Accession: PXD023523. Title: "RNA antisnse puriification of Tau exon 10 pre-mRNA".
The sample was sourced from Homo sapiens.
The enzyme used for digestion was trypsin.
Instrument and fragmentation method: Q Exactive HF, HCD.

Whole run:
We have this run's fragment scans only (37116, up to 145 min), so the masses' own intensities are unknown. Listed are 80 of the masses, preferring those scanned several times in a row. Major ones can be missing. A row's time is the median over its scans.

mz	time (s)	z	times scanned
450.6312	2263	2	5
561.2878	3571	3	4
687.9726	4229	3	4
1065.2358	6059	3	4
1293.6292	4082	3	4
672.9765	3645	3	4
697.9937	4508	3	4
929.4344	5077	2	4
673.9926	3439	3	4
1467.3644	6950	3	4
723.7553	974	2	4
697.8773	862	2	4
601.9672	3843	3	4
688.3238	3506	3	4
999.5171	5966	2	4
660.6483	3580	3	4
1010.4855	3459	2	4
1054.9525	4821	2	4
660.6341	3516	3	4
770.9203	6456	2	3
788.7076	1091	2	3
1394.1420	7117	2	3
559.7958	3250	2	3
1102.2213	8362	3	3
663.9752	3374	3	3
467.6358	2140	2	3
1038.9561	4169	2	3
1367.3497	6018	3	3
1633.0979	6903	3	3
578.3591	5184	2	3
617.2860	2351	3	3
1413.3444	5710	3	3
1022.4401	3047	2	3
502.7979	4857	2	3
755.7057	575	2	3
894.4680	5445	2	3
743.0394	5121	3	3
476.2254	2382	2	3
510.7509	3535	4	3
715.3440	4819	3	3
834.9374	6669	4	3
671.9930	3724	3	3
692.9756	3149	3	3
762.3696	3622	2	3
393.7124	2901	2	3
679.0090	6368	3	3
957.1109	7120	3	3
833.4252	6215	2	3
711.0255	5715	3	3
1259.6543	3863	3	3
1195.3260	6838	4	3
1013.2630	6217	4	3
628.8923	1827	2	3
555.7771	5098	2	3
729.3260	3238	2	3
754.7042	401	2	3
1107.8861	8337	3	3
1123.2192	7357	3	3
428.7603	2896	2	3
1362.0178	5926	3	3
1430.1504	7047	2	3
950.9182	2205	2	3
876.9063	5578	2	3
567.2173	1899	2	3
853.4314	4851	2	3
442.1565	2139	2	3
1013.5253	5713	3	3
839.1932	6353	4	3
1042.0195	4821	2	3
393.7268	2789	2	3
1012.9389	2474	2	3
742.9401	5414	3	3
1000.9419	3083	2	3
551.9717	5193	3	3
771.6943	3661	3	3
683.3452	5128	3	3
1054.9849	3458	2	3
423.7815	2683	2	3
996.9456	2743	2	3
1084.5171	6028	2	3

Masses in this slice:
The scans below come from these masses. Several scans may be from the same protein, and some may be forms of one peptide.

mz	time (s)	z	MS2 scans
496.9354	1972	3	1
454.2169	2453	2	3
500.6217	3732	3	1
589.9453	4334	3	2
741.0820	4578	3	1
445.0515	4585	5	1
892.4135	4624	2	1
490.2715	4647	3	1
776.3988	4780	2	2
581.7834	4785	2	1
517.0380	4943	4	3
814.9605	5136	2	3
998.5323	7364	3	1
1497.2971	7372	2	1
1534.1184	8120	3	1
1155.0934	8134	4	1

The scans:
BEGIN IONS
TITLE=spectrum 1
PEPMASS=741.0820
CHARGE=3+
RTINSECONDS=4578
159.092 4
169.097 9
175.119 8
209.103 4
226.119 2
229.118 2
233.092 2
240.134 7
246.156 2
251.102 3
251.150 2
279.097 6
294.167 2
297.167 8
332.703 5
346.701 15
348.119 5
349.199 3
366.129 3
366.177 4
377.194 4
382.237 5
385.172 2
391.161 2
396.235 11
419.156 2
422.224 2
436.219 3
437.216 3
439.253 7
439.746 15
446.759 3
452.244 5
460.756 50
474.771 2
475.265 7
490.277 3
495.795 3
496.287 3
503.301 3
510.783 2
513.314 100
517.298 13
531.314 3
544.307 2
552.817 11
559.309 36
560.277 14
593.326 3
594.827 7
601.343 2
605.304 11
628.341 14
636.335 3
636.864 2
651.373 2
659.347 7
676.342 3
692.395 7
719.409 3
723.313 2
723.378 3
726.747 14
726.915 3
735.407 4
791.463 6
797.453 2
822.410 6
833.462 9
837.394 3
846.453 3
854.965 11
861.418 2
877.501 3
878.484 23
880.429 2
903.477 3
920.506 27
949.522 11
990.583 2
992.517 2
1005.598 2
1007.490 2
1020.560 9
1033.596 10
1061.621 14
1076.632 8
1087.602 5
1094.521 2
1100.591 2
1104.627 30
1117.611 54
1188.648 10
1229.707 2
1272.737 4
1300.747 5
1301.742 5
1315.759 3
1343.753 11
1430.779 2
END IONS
Best hit: RHQK[+43.0058]VVEIAPAAHLDPQLR, very likely, 90%
Ions assigned: 169.097: internal AP; 175.119: y1; 209.103: internal AH; 226.119: internal PQ; 229.118: internal VE; 240.134: internal APA; 251.150: internal HL; 294.167: b2; 297.167: b4 2+; 346.701: b5 2+; 366.177: internal HLD; 377.194: internal PAAH; 396.235: b6 2+; 422.224: b3; 437.216: internal AHLD; 439.746: y7 2+; 452.244: b7-NH3 2+; 460.756: b7 2+; 475.265: y8 2+; 490.277: internal PAAHL; 496.287: y4-NH3; 510.783: y9 2+; 513.314: y4; 517.298: b8 2+; 544.307: b9-NH3 2+; 552.817: b9 2+; 559.309: y10 2+; 593.326: b4; 594.827: y11 2+; 601.343: b10 2+; 605.304: internal PAAHLD; 628.341: y5; 636.864: b11 2+; 651.373: y12 2+; 692.395: b5; 735.407: precursor-NH3 3+; 791.463: b6; 797.453: b14 2+; 846.453: b15-NH3 2+; 854.965: b15 2+; 878.484: y7; 920.506: b7; 949.522: y8; 1005.598: a8; 1020.560: y9; 1033.596: b8; 1076.632: a9; 1087.602: b9-NH3; 1100.591: y10-NH3; 1104.627: b9; 1117.611: y10; 1188.648: y11; 1301.742: y12; 1315.759: a12; 1343.753: b12; 1430.779: y13

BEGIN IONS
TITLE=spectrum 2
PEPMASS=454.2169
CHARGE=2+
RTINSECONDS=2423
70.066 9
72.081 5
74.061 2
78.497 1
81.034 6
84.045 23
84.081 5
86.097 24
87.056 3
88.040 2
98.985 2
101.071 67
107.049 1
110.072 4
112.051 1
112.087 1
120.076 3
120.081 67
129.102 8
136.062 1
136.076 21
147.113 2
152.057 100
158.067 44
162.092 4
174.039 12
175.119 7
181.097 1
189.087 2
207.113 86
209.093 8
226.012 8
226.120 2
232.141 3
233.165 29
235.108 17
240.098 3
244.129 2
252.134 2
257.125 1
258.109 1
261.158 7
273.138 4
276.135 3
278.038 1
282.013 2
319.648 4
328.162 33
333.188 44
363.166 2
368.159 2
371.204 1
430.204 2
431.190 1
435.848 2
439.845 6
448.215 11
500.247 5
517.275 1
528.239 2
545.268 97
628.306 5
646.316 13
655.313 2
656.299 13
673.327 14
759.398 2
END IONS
Best hit: SFQPDTGR, near certain, 99%
Ions assigned: 70.066: imm. P; 74.061: imm. T; 84.045: imm. Q-NH3; 88.040: imm. D; 101.071: imm. Q; 112.087: imm. R-NH3; 120.081: imm. F; 175.119: y1; 207.113: a2; 226.120: internal QP; 232.141: y2; 235.108: b2; 273.138: y5 2+; 276.135: internal FQ; 328.162: y6-H2O 2+; 333.188: y3; 363.166: b3; 430.204: y4-H2O; 431.190: y4-NH3; 448.215: y4; 528.239: y5-NH3; 545.268: y5; 655.313: y6-H2O; 656.299: y6-NH3; 673.327: y6

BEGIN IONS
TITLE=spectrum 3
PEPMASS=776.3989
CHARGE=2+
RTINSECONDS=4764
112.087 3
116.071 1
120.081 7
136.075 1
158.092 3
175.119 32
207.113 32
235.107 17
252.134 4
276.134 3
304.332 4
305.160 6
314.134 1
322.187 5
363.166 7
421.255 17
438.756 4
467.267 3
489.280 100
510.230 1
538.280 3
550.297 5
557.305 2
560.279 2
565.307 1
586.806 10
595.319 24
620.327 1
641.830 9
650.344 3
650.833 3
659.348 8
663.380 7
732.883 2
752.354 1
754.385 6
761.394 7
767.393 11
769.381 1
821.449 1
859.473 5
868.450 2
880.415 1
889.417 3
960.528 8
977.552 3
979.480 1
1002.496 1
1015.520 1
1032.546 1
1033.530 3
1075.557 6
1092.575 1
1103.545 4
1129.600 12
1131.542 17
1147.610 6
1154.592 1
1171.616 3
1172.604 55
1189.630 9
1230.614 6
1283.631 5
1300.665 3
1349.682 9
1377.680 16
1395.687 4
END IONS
Against scan 2, the neutral mass is about 644.36 Da heavier. The peaks in common include that scan's b2, b3 and y1. Shifted by that mass, divided by the ion's charge: that scan's y3 to 977.552 (y8 here), y4 to 1092.575 (y9 here), y5 to 1189.630 (y10 here), y5 2+ to 595.319 (y10 2+ here).
Best hit: SFQPDTGRIEVFR, near certain, 99%
Ions assigned: 112.087: imm. R-NH3; 120.081: imm. F; 158.092: y1-NH3; 175.119: y1; 207.113: a2; 235.107: b2; 276.134: internal FQ; 305.160: y2-NH3; 314.134: internal PDT; 322.187: y2; 363.166: b3; 421.255: y3; 438.756: y7 2+; 489.280: y8 2+; 538.280: y9-NH3 2+; 550.297: y4; 586.806: y10-NH3 2+; 595.319: y10 2+; 650.344: y11-H2O 2+; 650.833: y11-NH3 2+; 659.348: y11 2+; 663.380: y5; 732.883: y12 2+; 767.393: precursor-H2O 2+; 859.473: y7-NH3; 889.417: b8; 960.528: y8-NH3; 977.552: y8; 1002.496: b9; 1075.557: y9-NH3; 1092.575: y9; 1103.545: a10; 1131.542: b10; 1171.616: y10-H2O; 1172.604: y10-NH3; 1189.630: y10; 1230.614: b11; 1300.665: y11-NH3; 1349.682: a12; 1377.680: b12

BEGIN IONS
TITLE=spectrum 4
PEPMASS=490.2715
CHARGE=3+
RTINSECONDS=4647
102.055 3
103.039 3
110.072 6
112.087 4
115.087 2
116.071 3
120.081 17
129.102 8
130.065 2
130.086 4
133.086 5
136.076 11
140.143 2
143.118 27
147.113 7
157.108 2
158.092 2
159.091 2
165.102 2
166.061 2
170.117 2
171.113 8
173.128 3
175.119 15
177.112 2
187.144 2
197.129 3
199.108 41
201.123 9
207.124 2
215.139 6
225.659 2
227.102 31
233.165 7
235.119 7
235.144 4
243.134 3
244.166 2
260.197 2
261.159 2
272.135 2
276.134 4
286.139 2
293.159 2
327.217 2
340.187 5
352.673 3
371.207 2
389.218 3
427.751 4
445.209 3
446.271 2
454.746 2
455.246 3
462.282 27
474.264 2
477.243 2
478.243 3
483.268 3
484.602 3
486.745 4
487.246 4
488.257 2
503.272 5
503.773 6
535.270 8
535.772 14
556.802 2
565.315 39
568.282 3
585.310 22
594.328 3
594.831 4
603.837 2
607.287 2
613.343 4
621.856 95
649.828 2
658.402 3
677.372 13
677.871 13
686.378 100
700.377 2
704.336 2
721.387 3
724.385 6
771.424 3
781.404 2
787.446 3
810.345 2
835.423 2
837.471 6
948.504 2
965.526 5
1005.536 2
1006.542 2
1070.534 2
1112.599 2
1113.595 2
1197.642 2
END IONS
Best hit: PELFQLRPAQNR, near certain, 99%
Ions assigned: 102.055: imm. E; 112.087: imm. R-NH3; 120.081: imm. F; 157.108: y1-H2O; 158.092: y1-NH3; 175.119: y1; 199.108: a2; 215.139: internal EL-CO; 227.102: b2; 233.165: internal LF-CO; 243.134: internal EL; 261.159: internal LF; 272.135: y2-NH3; 276.134: internal FQ; 293.159: y5 2+; 340.187: b3; 371.207: y6 2+; 389.218: internal LFQ; 427.751: y7 2+; 483.268: y8-NH3 2+; 488.257: y4; 556.802: y9-NH3 2+; 565.315: y9 2+; 568.282: y5-NH3; 585.310: y5; 613.343: y10-NH3 2+; 621.856: y10 2+; 677.372: y11-H2O 2+; 677.871: y11-NH3 2+; 686.378: y11 2+; 724.385: y6-NH3; 837.471: y7-NH3; 965.526: y8-NH3; 1112.599: y9-NH3; 1113.595: y9-NH3 13C

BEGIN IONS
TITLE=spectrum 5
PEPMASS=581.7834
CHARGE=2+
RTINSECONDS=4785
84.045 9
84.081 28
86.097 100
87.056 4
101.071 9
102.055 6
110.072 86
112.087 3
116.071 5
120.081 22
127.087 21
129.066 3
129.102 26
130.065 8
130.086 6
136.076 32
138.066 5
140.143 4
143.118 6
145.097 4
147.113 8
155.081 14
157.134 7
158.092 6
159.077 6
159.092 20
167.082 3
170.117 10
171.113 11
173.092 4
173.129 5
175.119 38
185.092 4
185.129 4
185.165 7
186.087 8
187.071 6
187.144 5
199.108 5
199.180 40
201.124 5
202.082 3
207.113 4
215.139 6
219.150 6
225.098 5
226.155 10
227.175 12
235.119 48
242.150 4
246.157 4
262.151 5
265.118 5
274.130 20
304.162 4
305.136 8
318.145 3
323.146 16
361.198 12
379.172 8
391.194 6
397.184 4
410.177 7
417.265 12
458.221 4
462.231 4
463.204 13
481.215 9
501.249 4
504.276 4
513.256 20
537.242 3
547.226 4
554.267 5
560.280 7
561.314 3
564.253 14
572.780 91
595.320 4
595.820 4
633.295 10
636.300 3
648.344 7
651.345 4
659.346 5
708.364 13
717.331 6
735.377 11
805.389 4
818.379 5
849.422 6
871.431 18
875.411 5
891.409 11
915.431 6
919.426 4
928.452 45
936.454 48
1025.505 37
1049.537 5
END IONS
Best hit: HPGYGFLSER, near certain, 99%
Ions assigned: 84.045: imm. E-H2O; 86.097: imm. L/I; 102.055: imm. E; 110.072: imm. H; 112.087: imm. R-NH3; 120.081: imm. F; 127.087: internal PG-CO; 136.076: imm. Y; 155.081: internal PG; 158.092: y1-NH3; 173.129: internal LS-CO; 175.119: y1; 201.124: internal LS; 235.119: b2; 274.130: b3-H2O; 304.162: y2; 318.145: internal PGY; 391.194: y3; 504.276: y4; 513.256: y9 2+; 572.780: precursor-H2O 2+; 651.345: y5; 708.364: y6; 871.431: y7; 928.452: y8; 1025.505: y9

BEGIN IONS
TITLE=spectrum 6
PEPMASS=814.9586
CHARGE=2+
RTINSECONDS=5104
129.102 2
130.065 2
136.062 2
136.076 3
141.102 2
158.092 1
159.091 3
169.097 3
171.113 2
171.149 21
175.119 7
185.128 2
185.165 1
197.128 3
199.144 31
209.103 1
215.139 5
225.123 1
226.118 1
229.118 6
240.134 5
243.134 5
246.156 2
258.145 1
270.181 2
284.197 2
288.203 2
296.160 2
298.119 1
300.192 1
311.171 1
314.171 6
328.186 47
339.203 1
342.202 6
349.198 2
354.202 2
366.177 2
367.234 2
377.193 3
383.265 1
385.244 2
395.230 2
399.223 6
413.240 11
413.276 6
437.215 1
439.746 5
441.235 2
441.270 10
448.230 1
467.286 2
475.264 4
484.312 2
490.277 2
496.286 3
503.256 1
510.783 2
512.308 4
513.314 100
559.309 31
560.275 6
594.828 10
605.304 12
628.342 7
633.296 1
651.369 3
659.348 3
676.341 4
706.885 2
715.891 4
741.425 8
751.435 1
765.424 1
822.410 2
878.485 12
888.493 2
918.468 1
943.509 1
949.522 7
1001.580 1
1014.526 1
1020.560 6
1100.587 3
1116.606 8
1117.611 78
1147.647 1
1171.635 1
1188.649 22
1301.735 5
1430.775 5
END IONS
Relative to scan 1, this peptide measures about 592.32 Da lighter. The peaks in common include scan 1's y9 2+, y10, y10 2+, y11, y11 2+, y12, y12 2+ and y13. Shifted by that mass: that scan's b6 to 199.144 (b2 here), b7 to 328.186 (b3 here), b8 to 441.270 (b4 here), b9 to 512.308 (b5 here), b12 to 751.435 (b8 here).
Best hit: VVEIAPAAHLDPQLR, near certain, 99%
Ions assigned: 141.102: internal AP-CO; 158.092: y1-NH3; 169.097: internal AP; 171.149: a2; 175.119: y1; 185.128: internal IA; 199.144: b2; 209.103: internal AH; 215.139: internal EI-CO; 225.123: internal EI-H2O; 226.118: internal PQ; 229.118: internal VE; 240.134: internal APA; 243.134: internal EI; 288.203: y2; 296.160: internal EIA-H2O; 300.192: a3; 311.171: internal APAA; 314.171: internal EIA; 328.186: b3; 339.203: internal PQL; 342.202: internal VEI; 366.177: internal HLD; 377.193: internal PAAH; 413.240: internal VEIA; 413.276: a4; 437.215: internal AHLD; 439.746: y7 2+; 441.270: b4; 475.264: y8 2+; 484.312: a5; 490.277: internal PAAHL; 496.286: y4-NH3; 510.783: y9 2+; 512.308: b5; 513.314: y4; 559.309: y10 2+; 594.828: y11 2+; 605.304: internal PAAHLD; 628.342: y5; 651.369: y12 2+; 706.885: y13-H2O 2+; 715.891: y13 2+; 741.425: y6; 751.435: b8; 765.424: y14 2+; 878.485: y7; 888.493: b9; 949.522: y8; 1001.580: b10; 1020.560: y9; 1100.587: y10-NH3; 1116.606: b11; 1117.611: y10; 1188.649: y11; 1301.735: y12; 1430.775: y13

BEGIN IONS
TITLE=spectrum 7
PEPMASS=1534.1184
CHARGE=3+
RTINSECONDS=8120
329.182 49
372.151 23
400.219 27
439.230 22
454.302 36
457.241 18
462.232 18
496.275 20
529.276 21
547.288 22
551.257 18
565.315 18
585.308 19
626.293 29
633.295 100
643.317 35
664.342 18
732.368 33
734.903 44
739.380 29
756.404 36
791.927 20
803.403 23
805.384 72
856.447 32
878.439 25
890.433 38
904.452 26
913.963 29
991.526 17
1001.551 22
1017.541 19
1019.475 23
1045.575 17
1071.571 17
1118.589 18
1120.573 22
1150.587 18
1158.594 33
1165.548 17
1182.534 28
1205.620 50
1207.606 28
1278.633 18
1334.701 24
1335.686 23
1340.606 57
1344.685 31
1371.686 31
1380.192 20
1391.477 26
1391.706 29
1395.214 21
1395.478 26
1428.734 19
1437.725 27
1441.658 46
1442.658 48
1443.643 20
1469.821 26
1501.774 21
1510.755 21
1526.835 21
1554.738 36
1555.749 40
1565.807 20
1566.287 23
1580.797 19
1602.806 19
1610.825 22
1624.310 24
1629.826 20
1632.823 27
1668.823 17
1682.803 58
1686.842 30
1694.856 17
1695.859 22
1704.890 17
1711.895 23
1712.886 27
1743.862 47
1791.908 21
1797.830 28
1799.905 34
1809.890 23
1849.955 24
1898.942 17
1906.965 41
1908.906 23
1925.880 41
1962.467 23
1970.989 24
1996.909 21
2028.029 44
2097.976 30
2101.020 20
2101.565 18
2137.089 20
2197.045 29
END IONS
Best hit: TNIAFLQNVLNNQQ[-17.0265]FLAGTVDTQFIDENPELFQLRPAQNR, long shot, 35% or TNIAFLQNVLNNQ[-17.0265]QFLAGTVDTQFIDENPELFQLRPAQNR, long shot, 15% or TNIAFLQNVLNN[-17.0265]QQFLAGTVDTQFIDENPELFQLRPAQNR, long shot, 10%
Localization is not certain.
Ions assigned for the first candidate: 329.182: b3; 400.219: b4; 529.276: b5-H2O; 547.288: b5; 565.315: y9 2+; 585.308: y5; 734.903: y12 2+; 791.927: y13 2+; 856.447: y14 2+; 913.963: y15 2+; 1001.551: b9; 1158.594: y19 2+; 1207.606: y20-NH3 2+; 1335.686: y23-H2O 2+; 1344.685: y23 2+; 1371.686: y24-NH3 2+; 1380.192: y24 2+; 1501.774: y26-NH3 2+; 1565.807: y27 2+; 1629.826: y28 2+; 1686.842: y29 2+; 1694.856: y14-NH3; 1695.859: y14-NH3 13C; 1711.895: y14; 1712.886: y14 13C; 1743.862: y30 2+; 1791.908: y31-NH3 2+; 1809.890: y15-NH3; 1849.955: y32 2+; 1906.965: y33 2+; 1962.467: y34-NH3 2+; 1970.989: y34 2+

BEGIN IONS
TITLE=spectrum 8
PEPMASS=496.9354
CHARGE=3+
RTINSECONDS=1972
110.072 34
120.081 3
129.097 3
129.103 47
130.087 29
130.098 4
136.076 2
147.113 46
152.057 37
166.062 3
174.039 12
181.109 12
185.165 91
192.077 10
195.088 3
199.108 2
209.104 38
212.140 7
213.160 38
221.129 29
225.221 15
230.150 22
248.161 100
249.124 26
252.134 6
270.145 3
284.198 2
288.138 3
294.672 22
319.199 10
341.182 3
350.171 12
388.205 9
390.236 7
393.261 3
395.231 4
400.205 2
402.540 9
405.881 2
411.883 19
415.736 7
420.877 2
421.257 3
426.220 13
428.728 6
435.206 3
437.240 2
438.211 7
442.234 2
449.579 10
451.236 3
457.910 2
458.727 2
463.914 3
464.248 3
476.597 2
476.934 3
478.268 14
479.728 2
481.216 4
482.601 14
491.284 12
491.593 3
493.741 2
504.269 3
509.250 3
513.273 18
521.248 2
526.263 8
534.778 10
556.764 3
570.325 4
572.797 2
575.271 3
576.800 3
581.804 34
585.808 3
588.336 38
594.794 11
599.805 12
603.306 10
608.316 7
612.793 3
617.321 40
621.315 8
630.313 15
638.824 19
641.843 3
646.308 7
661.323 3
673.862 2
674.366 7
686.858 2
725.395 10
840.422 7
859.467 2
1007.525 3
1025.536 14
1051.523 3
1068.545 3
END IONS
Best hit: VIAHGK[+43.0058]DHPTAATK, very likely, 85%
Ions assigned: 110.072: imm. H; 129.103: y1-H2O; 130.087: y1-NH3; 147.113: y1; 181.109: internal AH-CO; 185.165: a2; 195.088: internal HG; 199.108: internal PT; 209.104: internal AH; 213.160: b2; 230.150: y2-H2O; 248.161: y2; 252.134: internal PTA-H2O; 270.145: internal PTA; 284.198: b3; 294.672: y6 2+; 319.199: y3; 341.182: internal PTAA; 390.236: y4; 393.261: a4; 402.540: y11 3+; 421.257: b4; 426.220: y12 3+; 442.234: b8-H2O 2+; 451.236: b8 2+; 463.914: y13 3+; 464.248: y13 3+ 13C; 481.216: internal HGK[+43.0058]D; 491.284: y5; 521.248: internal K[+43.0058]DHP; 526.263: y10-NH3 2+; 534.778: y10 2+; 570.325: y6-H2O; 576.800: b11-H2O 2+; 585.808: b11 2+; 588.336: y6; 594.794: y11-NH3 2+; 603.306: y11 2+; 630.313: y12-NH3 2+; 638.824: y12 2+; 686.858: y13-NH3 2+; 725.395: y7; 840.422: y8; 1051.523: y10-NH3; 1068.545: y10

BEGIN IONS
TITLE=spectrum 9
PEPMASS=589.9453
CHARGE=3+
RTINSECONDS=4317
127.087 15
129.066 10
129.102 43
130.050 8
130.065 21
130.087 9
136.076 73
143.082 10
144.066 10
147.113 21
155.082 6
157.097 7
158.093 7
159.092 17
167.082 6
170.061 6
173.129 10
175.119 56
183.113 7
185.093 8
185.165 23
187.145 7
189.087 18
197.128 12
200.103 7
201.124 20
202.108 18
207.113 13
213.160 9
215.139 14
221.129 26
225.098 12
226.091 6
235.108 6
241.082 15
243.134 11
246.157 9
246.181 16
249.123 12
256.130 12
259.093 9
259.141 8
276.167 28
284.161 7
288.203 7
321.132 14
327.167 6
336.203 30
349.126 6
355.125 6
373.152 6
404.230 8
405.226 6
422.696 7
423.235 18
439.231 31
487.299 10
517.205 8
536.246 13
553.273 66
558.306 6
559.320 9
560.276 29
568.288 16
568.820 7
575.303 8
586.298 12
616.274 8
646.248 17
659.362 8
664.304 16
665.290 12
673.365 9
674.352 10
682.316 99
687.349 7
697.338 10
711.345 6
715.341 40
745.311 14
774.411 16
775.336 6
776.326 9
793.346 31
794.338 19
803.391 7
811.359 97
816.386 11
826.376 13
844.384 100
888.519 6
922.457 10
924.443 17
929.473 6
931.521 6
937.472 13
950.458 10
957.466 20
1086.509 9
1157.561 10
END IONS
Best hit: VVHSYEELEENYTR, near certain, 99%
Ions assigned: 136.076: imm. Y; 158.093: y1-NH3; 175.119: y1; 215.139: internal EL-CO; 225.098: internal HS; 241.082: internal EE-H2O; 243.134: internal EL; 259.093: internal EE; 259.141: y2-NH3; 276.167: y2; 336.203: b3; 405.226: b4-H2O; 422.696: b7 2+; 423.235: b4; 439.231: y3; 517.205: internal HSYE; 536.246: y4-NH3; 553.273: y4; 558.306: a5; 568.288: b5-H2O; 586.298: b5; 664.304: y5-H2O; 682.316: y5; 687.349: a6; 715.341: b6; 793.346: y6-H2O; 794.338: y6-NH3; 811.359: y6; 816.386: a7; 826.376: b7-H2O; 844.384: b7; 924.443: y7; 929.473: a8; 957.466: b8; 1086.509: b9

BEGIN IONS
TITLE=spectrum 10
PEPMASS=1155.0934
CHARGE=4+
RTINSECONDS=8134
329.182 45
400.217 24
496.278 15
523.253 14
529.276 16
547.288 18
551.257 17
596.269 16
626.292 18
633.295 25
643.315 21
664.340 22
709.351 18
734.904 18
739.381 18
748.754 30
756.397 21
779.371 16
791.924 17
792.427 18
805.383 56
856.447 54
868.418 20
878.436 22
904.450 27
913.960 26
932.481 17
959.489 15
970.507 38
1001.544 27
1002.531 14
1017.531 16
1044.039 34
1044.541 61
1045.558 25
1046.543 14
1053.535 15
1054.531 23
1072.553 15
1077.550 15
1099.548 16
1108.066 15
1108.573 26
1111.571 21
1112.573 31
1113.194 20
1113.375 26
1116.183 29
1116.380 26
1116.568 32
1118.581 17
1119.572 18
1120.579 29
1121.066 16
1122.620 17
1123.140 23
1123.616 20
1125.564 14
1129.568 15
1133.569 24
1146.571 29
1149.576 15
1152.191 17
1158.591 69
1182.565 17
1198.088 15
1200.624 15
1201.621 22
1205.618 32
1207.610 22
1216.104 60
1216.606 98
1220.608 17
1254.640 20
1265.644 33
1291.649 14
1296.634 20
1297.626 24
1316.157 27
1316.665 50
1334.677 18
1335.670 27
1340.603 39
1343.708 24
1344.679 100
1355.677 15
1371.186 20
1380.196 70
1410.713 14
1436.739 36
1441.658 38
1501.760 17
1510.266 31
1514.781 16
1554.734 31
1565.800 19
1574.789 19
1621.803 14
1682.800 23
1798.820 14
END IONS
Best hit: TNIAFLQNVLNNQQFLAGTVDTQFIDENPELFQLRPAQNR, very likely, 90%
Ions assigned: 329.182: b3; 400.217: b4; 529.276: b5-H2O; 547.288: b5; 734.904: y12 2+; 791.924: y13 2+; 792.427: y13 2+ 13C; 856.447: y14 2+; 913.960: y15 2+; 970.507: y16 2+; 1001.544: b9; 1044.039: y17 2+; 1044.541: y17 2+ 13C; 1099.548: y18-NH3 2+; 1108.066: y18 2+; 1108.573: y18 2+ 13C; 1149.576: y19-H2O 2+; 1158.591: y19 2+; 1216.104: y20 2+; 1216.606: y20 2+ 13C; 1265.644: y21 2+; 1316.157: y22 2+; 1316.665: y22 2+ 13C; 1335.670: y23-H2O 2+; 1344.679: y23 2+; 1371.186: y24-H2O 2+; 1380.196: y24 2+; 1436.739: y25 2+; 1501.760: y26-NH3 2+; 1510.266: y26 2+

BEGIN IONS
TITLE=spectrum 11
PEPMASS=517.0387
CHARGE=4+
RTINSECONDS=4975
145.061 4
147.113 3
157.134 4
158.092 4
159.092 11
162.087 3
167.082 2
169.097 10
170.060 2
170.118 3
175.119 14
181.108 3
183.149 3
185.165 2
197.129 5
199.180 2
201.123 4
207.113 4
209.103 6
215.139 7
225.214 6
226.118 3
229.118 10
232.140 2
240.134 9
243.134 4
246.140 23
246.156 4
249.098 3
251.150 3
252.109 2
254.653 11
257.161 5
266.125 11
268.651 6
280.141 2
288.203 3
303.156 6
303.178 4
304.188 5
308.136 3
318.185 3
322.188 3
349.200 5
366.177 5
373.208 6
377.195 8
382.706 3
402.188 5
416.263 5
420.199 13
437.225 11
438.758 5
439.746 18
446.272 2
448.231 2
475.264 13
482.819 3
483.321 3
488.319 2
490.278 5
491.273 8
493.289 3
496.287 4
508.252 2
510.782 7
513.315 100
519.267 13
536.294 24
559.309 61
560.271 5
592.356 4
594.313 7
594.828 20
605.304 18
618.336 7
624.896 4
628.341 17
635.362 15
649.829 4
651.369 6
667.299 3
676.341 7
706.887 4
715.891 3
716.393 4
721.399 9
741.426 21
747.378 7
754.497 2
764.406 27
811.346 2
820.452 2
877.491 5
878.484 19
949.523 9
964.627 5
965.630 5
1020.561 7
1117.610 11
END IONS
Compared with scan 1, this peptide measures about 156.10 Da lighter. The peaks in common include that scan's y8, y8 2+, y9, y9 2+, y10, y10 2+, y11 2+ and y12 2+. Shifted by that mass, divided by the ion's charge: scan 1's b3 to 266.125 (b2 here), b4 to 437.225 (b3 here), b5 to 536.294 (b4 here), b5 2+ to 268.651 (b4 2+ here), b6 to 635.362 (b5 here).
Best hit: HQK[+43.0058]VVEIAPAAHLDPQLR, very likely, 90%
Ions assigned: 158.092: y1-NH3; 169.097: internal AP; 175.119: y1; 181.108: internal AH-CO; 201.123: internal VE-CO; 209.103: internal AH; 215.139: internal EI-CO; 226.118: internal PQ; 229.118: internal VE; 240.134: internal APA; 243.134: internal EI; 249.098: b2-NH3; 251.150: internal HL; 257.161: y4 2+; 266.125: b2; 268.651: b4 2+; 280.141: internal AAH; 288.203: y2; 318.185: b5 2+; 322.188: internal AHL; 349.200: b9 3+; 366.177: internal HLD; 373.208: y10 3+; 377.195: internal PAAH; 382.706: b6 2+; 416.263: y3; 420.199: b3-NH3; 437.225: b3; 439.746: y7 2+; 475.264: y8 2+; 490.278: internal PAAHL; 496.287: y4-NH3; 510.782: y9 2+; 513.315: y4; 519.267: b4-NH3; 536.294: b4; 559.309: y10 2+; 594.828: y11 2+; 605.304: internal PAAHLD; 618.336: b5-NH3; 628.341: y5; 635.362: b5; 651.369: y12 2+; 706.887: y13-H2O 2+; 715.891: y13 2+; 716.393: y13 2+ 13C; 741.426: y6; 747.378: b6-NH3; 764.406: b6; 877.491: b7; 878.484: y7; 949.523: y8; 1020.561: y9; 1117.610: y10

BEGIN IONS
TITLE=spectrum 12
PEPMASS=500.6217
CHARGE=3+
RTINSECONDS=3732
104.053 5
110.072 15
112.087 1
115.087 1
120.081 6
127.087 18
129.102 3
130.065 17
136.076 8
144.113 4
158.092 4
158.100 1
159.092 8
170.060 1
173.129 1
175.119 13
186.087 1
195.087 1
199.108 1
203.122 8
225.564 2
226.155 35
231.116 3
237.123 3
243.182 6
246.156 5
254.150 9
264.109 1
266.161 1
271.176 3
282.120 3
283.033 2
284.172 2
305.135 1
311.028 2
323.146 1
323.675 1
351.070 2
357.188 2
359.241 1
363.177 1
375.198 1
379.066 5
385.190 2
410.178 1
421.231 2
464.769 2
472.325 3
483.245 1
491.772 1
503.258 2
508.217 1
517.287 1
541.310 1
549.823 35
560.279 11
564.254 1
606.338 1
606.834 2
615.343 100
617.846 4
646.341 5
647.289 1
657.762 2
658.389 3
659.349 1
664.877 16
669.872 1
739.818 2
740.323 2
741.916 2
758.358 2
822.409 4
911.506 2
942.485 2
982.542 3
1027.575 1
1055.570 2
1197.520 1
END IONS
Best hit: K[+43.0058]VMVANRGEIAIR, very likely, 85% or [+43.0058]-KVMVANRGEIAIR, long shot, 5%
Localization is not certain.
Ions assigned for the first candidate: 104.053: imm. M; 112.087: imm. R-NH3; 127.087: b2-H2O 2+; 144.113: a1; 158.092: y1-NH3; 175.119: y1; 186.087: internal AN; 203.122: internal VM-CO; 231.116: internal VM; 243.182: a2; 254.150: b2-NH3; 271.176: b2; 359.241: y3; 385.190: b3-NH3; 464.769: y8 2+; 472.325: y4; 491.772: y9-NH3 2+; 541.310: y10-NH3 2+; 549.823: y10 2+; 606.338: y11-H2O 2+; 606.834: b11 2+; 615.343: y11 2+; 658.389: y6; 664.877: y12 2+; 911.506: y8-NH3; 982.542: y9-NH3

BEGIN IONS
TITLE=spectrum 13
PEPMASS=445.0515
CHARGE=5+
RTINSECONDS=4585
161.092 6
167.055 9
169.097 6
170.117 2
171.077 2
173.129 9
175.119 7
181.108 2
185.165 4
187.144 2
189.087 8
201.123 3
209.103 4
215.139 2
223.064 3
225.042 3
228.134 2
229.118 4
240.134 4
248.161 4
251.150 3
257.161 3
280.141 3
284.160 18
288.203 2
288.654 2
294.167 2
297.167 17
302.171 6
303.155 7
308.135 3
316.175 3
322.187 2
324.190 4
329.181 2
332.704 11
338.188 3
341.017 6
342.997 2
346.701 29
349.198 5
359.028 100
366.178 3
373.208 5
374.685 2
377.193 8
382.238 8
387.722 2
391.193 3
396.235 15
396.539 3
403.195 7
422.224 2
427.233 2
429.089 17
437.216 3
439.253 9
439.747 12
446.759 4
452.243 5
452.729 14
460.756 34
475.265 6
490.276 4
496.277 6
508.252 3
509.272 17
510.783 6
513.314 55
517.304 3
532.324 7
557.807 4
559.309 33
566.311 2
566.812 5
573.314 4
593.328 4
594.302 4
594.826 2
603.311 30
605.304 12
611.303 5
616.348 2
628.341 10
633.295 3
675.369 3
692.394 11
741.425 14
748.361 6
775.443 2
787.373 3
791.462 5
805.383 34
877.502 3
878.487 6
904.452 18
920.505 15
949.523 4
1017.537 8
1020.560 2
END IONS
The same neutral mass as scan 1, in a different charge state and at about the same time. Recurring here: scan 1's y7, y7 2+, y8, y8 2+, y9, y9 2+, y10 2+ and y11 2+.
Best hit: RHQK[+43.0058]VVEIAPAAHLDPQLR, very likely, 90%
Ions assigned: 175.119: y1; 240.134: internal APA; 257.161: y4 2+; 280.141: internal AAH; 288.203: y2; 288.654: b4-NH3 2+; 294.167: b2; 297.167: b4 2+; 322.187: internal AHL; 338.188: b5-NH3 2+; 346.701: b5 2+; 366.178: internal HLD; 373.208: y10 3+; 377.193: internal PAAH; 387.722: b6-NH3 2+; 396.235: b6 2+; 422.224: b3; 437.216: internal AHLD; 439.747: y7 2+; 452.243: b7-NH3 2+; 460.756: b7 2+; 475.265: y8 2+; 490.276: internal PAAHL; 510.783: y9 2+; 513.314: y4; 559.309: y10 2+; 593.328: b4; 594.826: y11 2+; 605.304: internal PAAHLD; 628.341: y5; 675.369: b5-NH3; 692.394: b5; 741.425: y6; 791.462: b6; 878.487: y7; 920.505: b7; 949.523: y8; 1020.560: y9

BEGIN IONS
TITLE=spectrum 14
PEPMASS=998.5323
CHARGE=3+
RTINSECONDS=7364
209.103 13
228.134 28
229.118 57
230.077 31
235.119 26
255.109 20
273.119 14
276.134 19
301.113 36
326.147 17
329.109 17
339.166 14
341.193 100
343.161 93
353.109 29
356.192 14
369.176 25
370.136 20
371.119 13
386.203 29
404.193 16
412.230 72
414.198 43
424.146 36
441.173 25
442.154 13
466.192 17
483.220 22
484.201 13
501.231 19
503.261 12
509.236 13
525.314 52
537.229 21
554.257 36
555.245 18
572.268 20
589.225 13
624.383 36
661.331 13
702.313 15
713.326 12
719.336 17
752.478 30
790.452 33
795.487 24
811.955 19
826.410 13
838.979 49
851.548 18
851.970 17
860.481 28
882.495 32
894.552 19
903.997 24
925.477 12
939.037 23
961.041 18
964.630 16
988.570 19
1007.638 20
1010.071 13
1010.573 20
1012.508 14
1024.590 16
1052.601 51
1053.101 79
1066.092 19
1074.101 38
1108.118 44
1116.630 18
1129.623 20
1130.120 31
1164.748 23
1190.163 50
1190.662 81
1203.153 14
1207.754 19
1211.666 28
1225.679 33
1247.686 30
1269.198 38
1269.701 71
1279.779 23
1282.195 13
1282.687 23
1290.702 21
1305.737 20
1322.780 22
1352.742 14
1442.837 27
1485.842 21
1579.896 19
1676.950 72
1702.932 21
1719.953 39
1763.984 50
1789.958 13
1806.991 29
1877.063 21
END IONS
Best hit: no reliable match

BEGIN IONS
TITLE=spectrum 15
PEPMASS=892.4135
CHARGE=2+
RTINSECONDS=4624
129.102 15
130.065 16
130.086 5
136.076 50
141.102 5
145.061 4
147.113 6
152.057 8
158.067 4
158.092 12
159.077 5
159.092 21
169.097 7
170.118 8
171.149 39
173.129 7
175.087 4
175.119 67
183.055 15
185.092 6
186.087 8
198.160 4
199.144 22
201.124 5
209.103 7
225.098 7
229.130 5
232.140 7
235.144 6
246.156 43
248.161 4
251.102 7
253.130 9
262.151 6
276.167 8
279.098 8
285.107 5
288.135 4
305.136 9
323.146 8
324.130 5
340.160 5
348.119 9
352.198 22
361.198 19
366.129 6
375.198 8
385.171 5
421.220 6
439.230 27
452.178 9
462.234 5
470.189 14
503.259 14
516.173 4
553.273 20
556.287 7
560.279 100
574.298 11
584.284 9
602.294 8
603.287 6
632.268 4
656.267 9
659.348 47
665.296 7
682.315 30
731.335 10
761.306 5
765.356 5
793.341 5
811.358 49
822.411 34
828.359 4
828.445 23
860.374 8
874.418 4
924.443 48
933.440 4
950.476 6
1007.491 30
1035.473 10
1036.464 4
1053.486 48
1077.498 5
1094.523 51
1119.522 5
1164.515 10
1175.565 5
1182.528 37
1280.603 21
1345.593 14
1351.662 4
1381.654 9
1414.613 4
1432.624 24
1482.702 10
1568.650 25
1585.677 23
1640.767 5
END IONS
Against scan 9, this peptide measures about 16.00 Da heavier. The peaks in common include that scan's y1, y2, y4, y5, y6 and y7. Moved by the same mass: that scan's b3 to 352.198, b4 to 439.230, b5 to 602.294, b6 to 731.335, b7 to 860.374.
Best hit: VVH[+15.9949]SYEELEENYTR, very likely, 90%
Ions assigned: 136.076: imm. Y; 158.092: y1-NH3; 171.149: a2; 175.119: y1; 199.144: b2; 251.102: internal SY; 253.130: internal VH[+15.9949]; 276.167: y2; 340.160: internal VH[+15.9949]S; 352.198: b3; 421.220: b4-H2O; 439.230: b4; 553.273: y4; 574.298: a5; 584.284: b5-H2O; 602.294: b5; 682.315: y5; 731.335: b6; 793.341: y12 2+; 811.358: y6; 860.374: b7; 924.443: y7; 1035.473: y8-H2O; 1036.464: y8-NH3; 1053.486: y8; 1164.515: y9-H2O; 1182.528: y9; 1345.593: b11; 1414.613: y11-H2O; 1432.624: y11; 1568.650: y12-NH3; 1585.677: y12

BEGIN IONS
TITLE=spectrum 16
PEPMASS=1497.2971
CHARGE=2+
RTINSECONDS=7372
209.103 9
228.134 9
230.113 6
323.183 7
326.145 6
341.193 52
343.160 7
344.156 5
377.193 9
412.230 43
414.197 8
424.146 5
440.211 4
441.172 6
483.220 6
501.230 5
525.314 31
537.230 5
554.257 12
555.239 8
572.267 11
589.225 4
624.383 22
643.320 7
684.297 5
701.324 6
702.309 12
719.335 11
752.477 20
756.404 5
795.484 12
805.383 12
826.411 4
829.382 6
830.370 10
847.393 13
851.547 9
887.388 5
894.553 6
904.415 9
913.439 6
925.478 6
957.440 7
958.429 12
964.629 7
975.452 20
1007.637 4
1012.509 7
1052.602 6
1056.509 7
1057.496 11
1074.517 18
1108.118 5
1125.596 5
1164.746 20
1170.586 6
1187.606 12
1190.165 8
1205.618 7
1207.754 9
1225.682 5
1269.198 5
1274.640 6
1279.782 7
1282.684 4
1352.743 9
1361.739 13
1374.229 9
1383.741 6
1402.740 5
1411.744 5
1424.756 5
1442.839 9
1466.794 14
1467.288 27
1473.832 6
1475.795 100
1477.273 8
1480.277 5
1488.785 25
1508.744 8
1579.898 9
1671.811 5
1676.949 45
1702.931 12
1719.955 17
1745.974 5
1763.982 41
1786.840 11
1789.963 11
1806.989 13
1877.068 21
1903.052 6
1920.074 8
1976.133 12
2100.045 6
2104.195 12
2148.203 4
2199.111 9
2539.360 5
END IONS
Best hit: LDNASAFQGAVISPHYDSLLVK[+43.0058]VIAHGK, likely, 65%
Ions assigned: 209.103: internal AH; 228.134: internal GAV; 230.113: internal ASA; 323.183: y3-H2O; 341.193: y3; 343.160: b3; 344.156: internal NASA; 412.230: y4; 414.197: b4; 483.220: b5-H2O; 501.230: b5; 525.314: y5; 554.257: b6-H2O; 555.239: b6-NH3; 572.267: b6; 624.383: y6; 701.324: b7-H2O; 702.309: b7-NH3; 719.335: b7; 795.484: y7; 829.382: b8-H2O; 830.370: b8-NH3; 847.393: b8; 887.388: b9-NH3; 894.553: y8; 904.415: b9; 957.440: b10-H2O; 958.429: b10-NH3; 975.452: b10; 1007.637: y9; 1056.509: b11-H2O; 1057.496: b11-NH3; 1074.517: b11; 1170.586: b12-NH3; 1187.606: b12; 1207.754: y11; 1274.640: b13; 1282.684: b24-H2O 2+; 1374.229: y26-H2O 2+; 1488.785: precursor-NH3 2+; 1508.744: b15; 1671.811: b16; 1702.931: y15-NH3; 1719.955: y15; 1786.840: b17; 1789.963: y16-NH3; 1806.989: y16; 1903.052: y17-NH3; 1920.074: y17; 2100.045: b20; 2199.111: b21

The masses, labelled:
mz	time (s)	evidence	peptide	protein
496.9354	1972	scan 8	VIAHGK[+43.0058]DHPTAATK	PC
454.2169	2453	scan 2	SFQPDTGR	PC
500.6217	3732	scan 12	K[+43.0058]VMVANRGEIAIR (site uncertain)	PC
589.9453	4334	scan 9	VVHSYEELEENYTR	PC
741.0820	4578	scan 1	RHQK[+43.0058]VVEIAPAAHLDPQLR	PC
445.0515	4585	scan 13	RHQK[+43.0058]VVEIAPAAHLDPQLR	PC
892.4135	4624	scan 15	VVH[+15.9949]SYEELEENYTR	PC
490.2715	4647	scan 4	PELFQLRPAQNR	PC
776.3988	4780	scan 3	SFQPDTGRIEVFR	PC
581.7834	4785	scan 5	HPGYGFLSER	PC
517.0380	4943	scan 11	HQK[+43.0058]VVEIAPAAHLDPQLR	PC
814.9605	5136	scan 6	VVEIAPAAHLDPQLR	PC
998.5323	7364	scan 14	no label	-
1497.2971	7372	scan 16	LDNASAFQGAVISPHYDSLLVK[+43.0058]VIAHGK (uncertain)	PC, if the peptide is right
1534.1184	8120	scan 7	TNIAFLQNVLNNQQ[-17.0265]FLAGTVDTQFIDENPELFQLRPAQNR (only a guess)	PC, if the peptide is right
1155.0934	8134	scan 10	TNIAFLQNVLNNQQFLAGTVDTQFIDENPELFQLRPAQNR	PC

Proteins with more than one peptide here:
- Scans 1, 2, 3, 4, 5, 6, 8, 9, 10, 11, 12, 13 and 15: 11 peptides of Pyruvate carboxylase, mitochondrial (PC, P11498). These scans cover residues 39-51, 115-124, 206-219, 270-288, 386-398, 429-442 and 457-496 of its 1178 residues. Scans 7 and 16 may belong here too.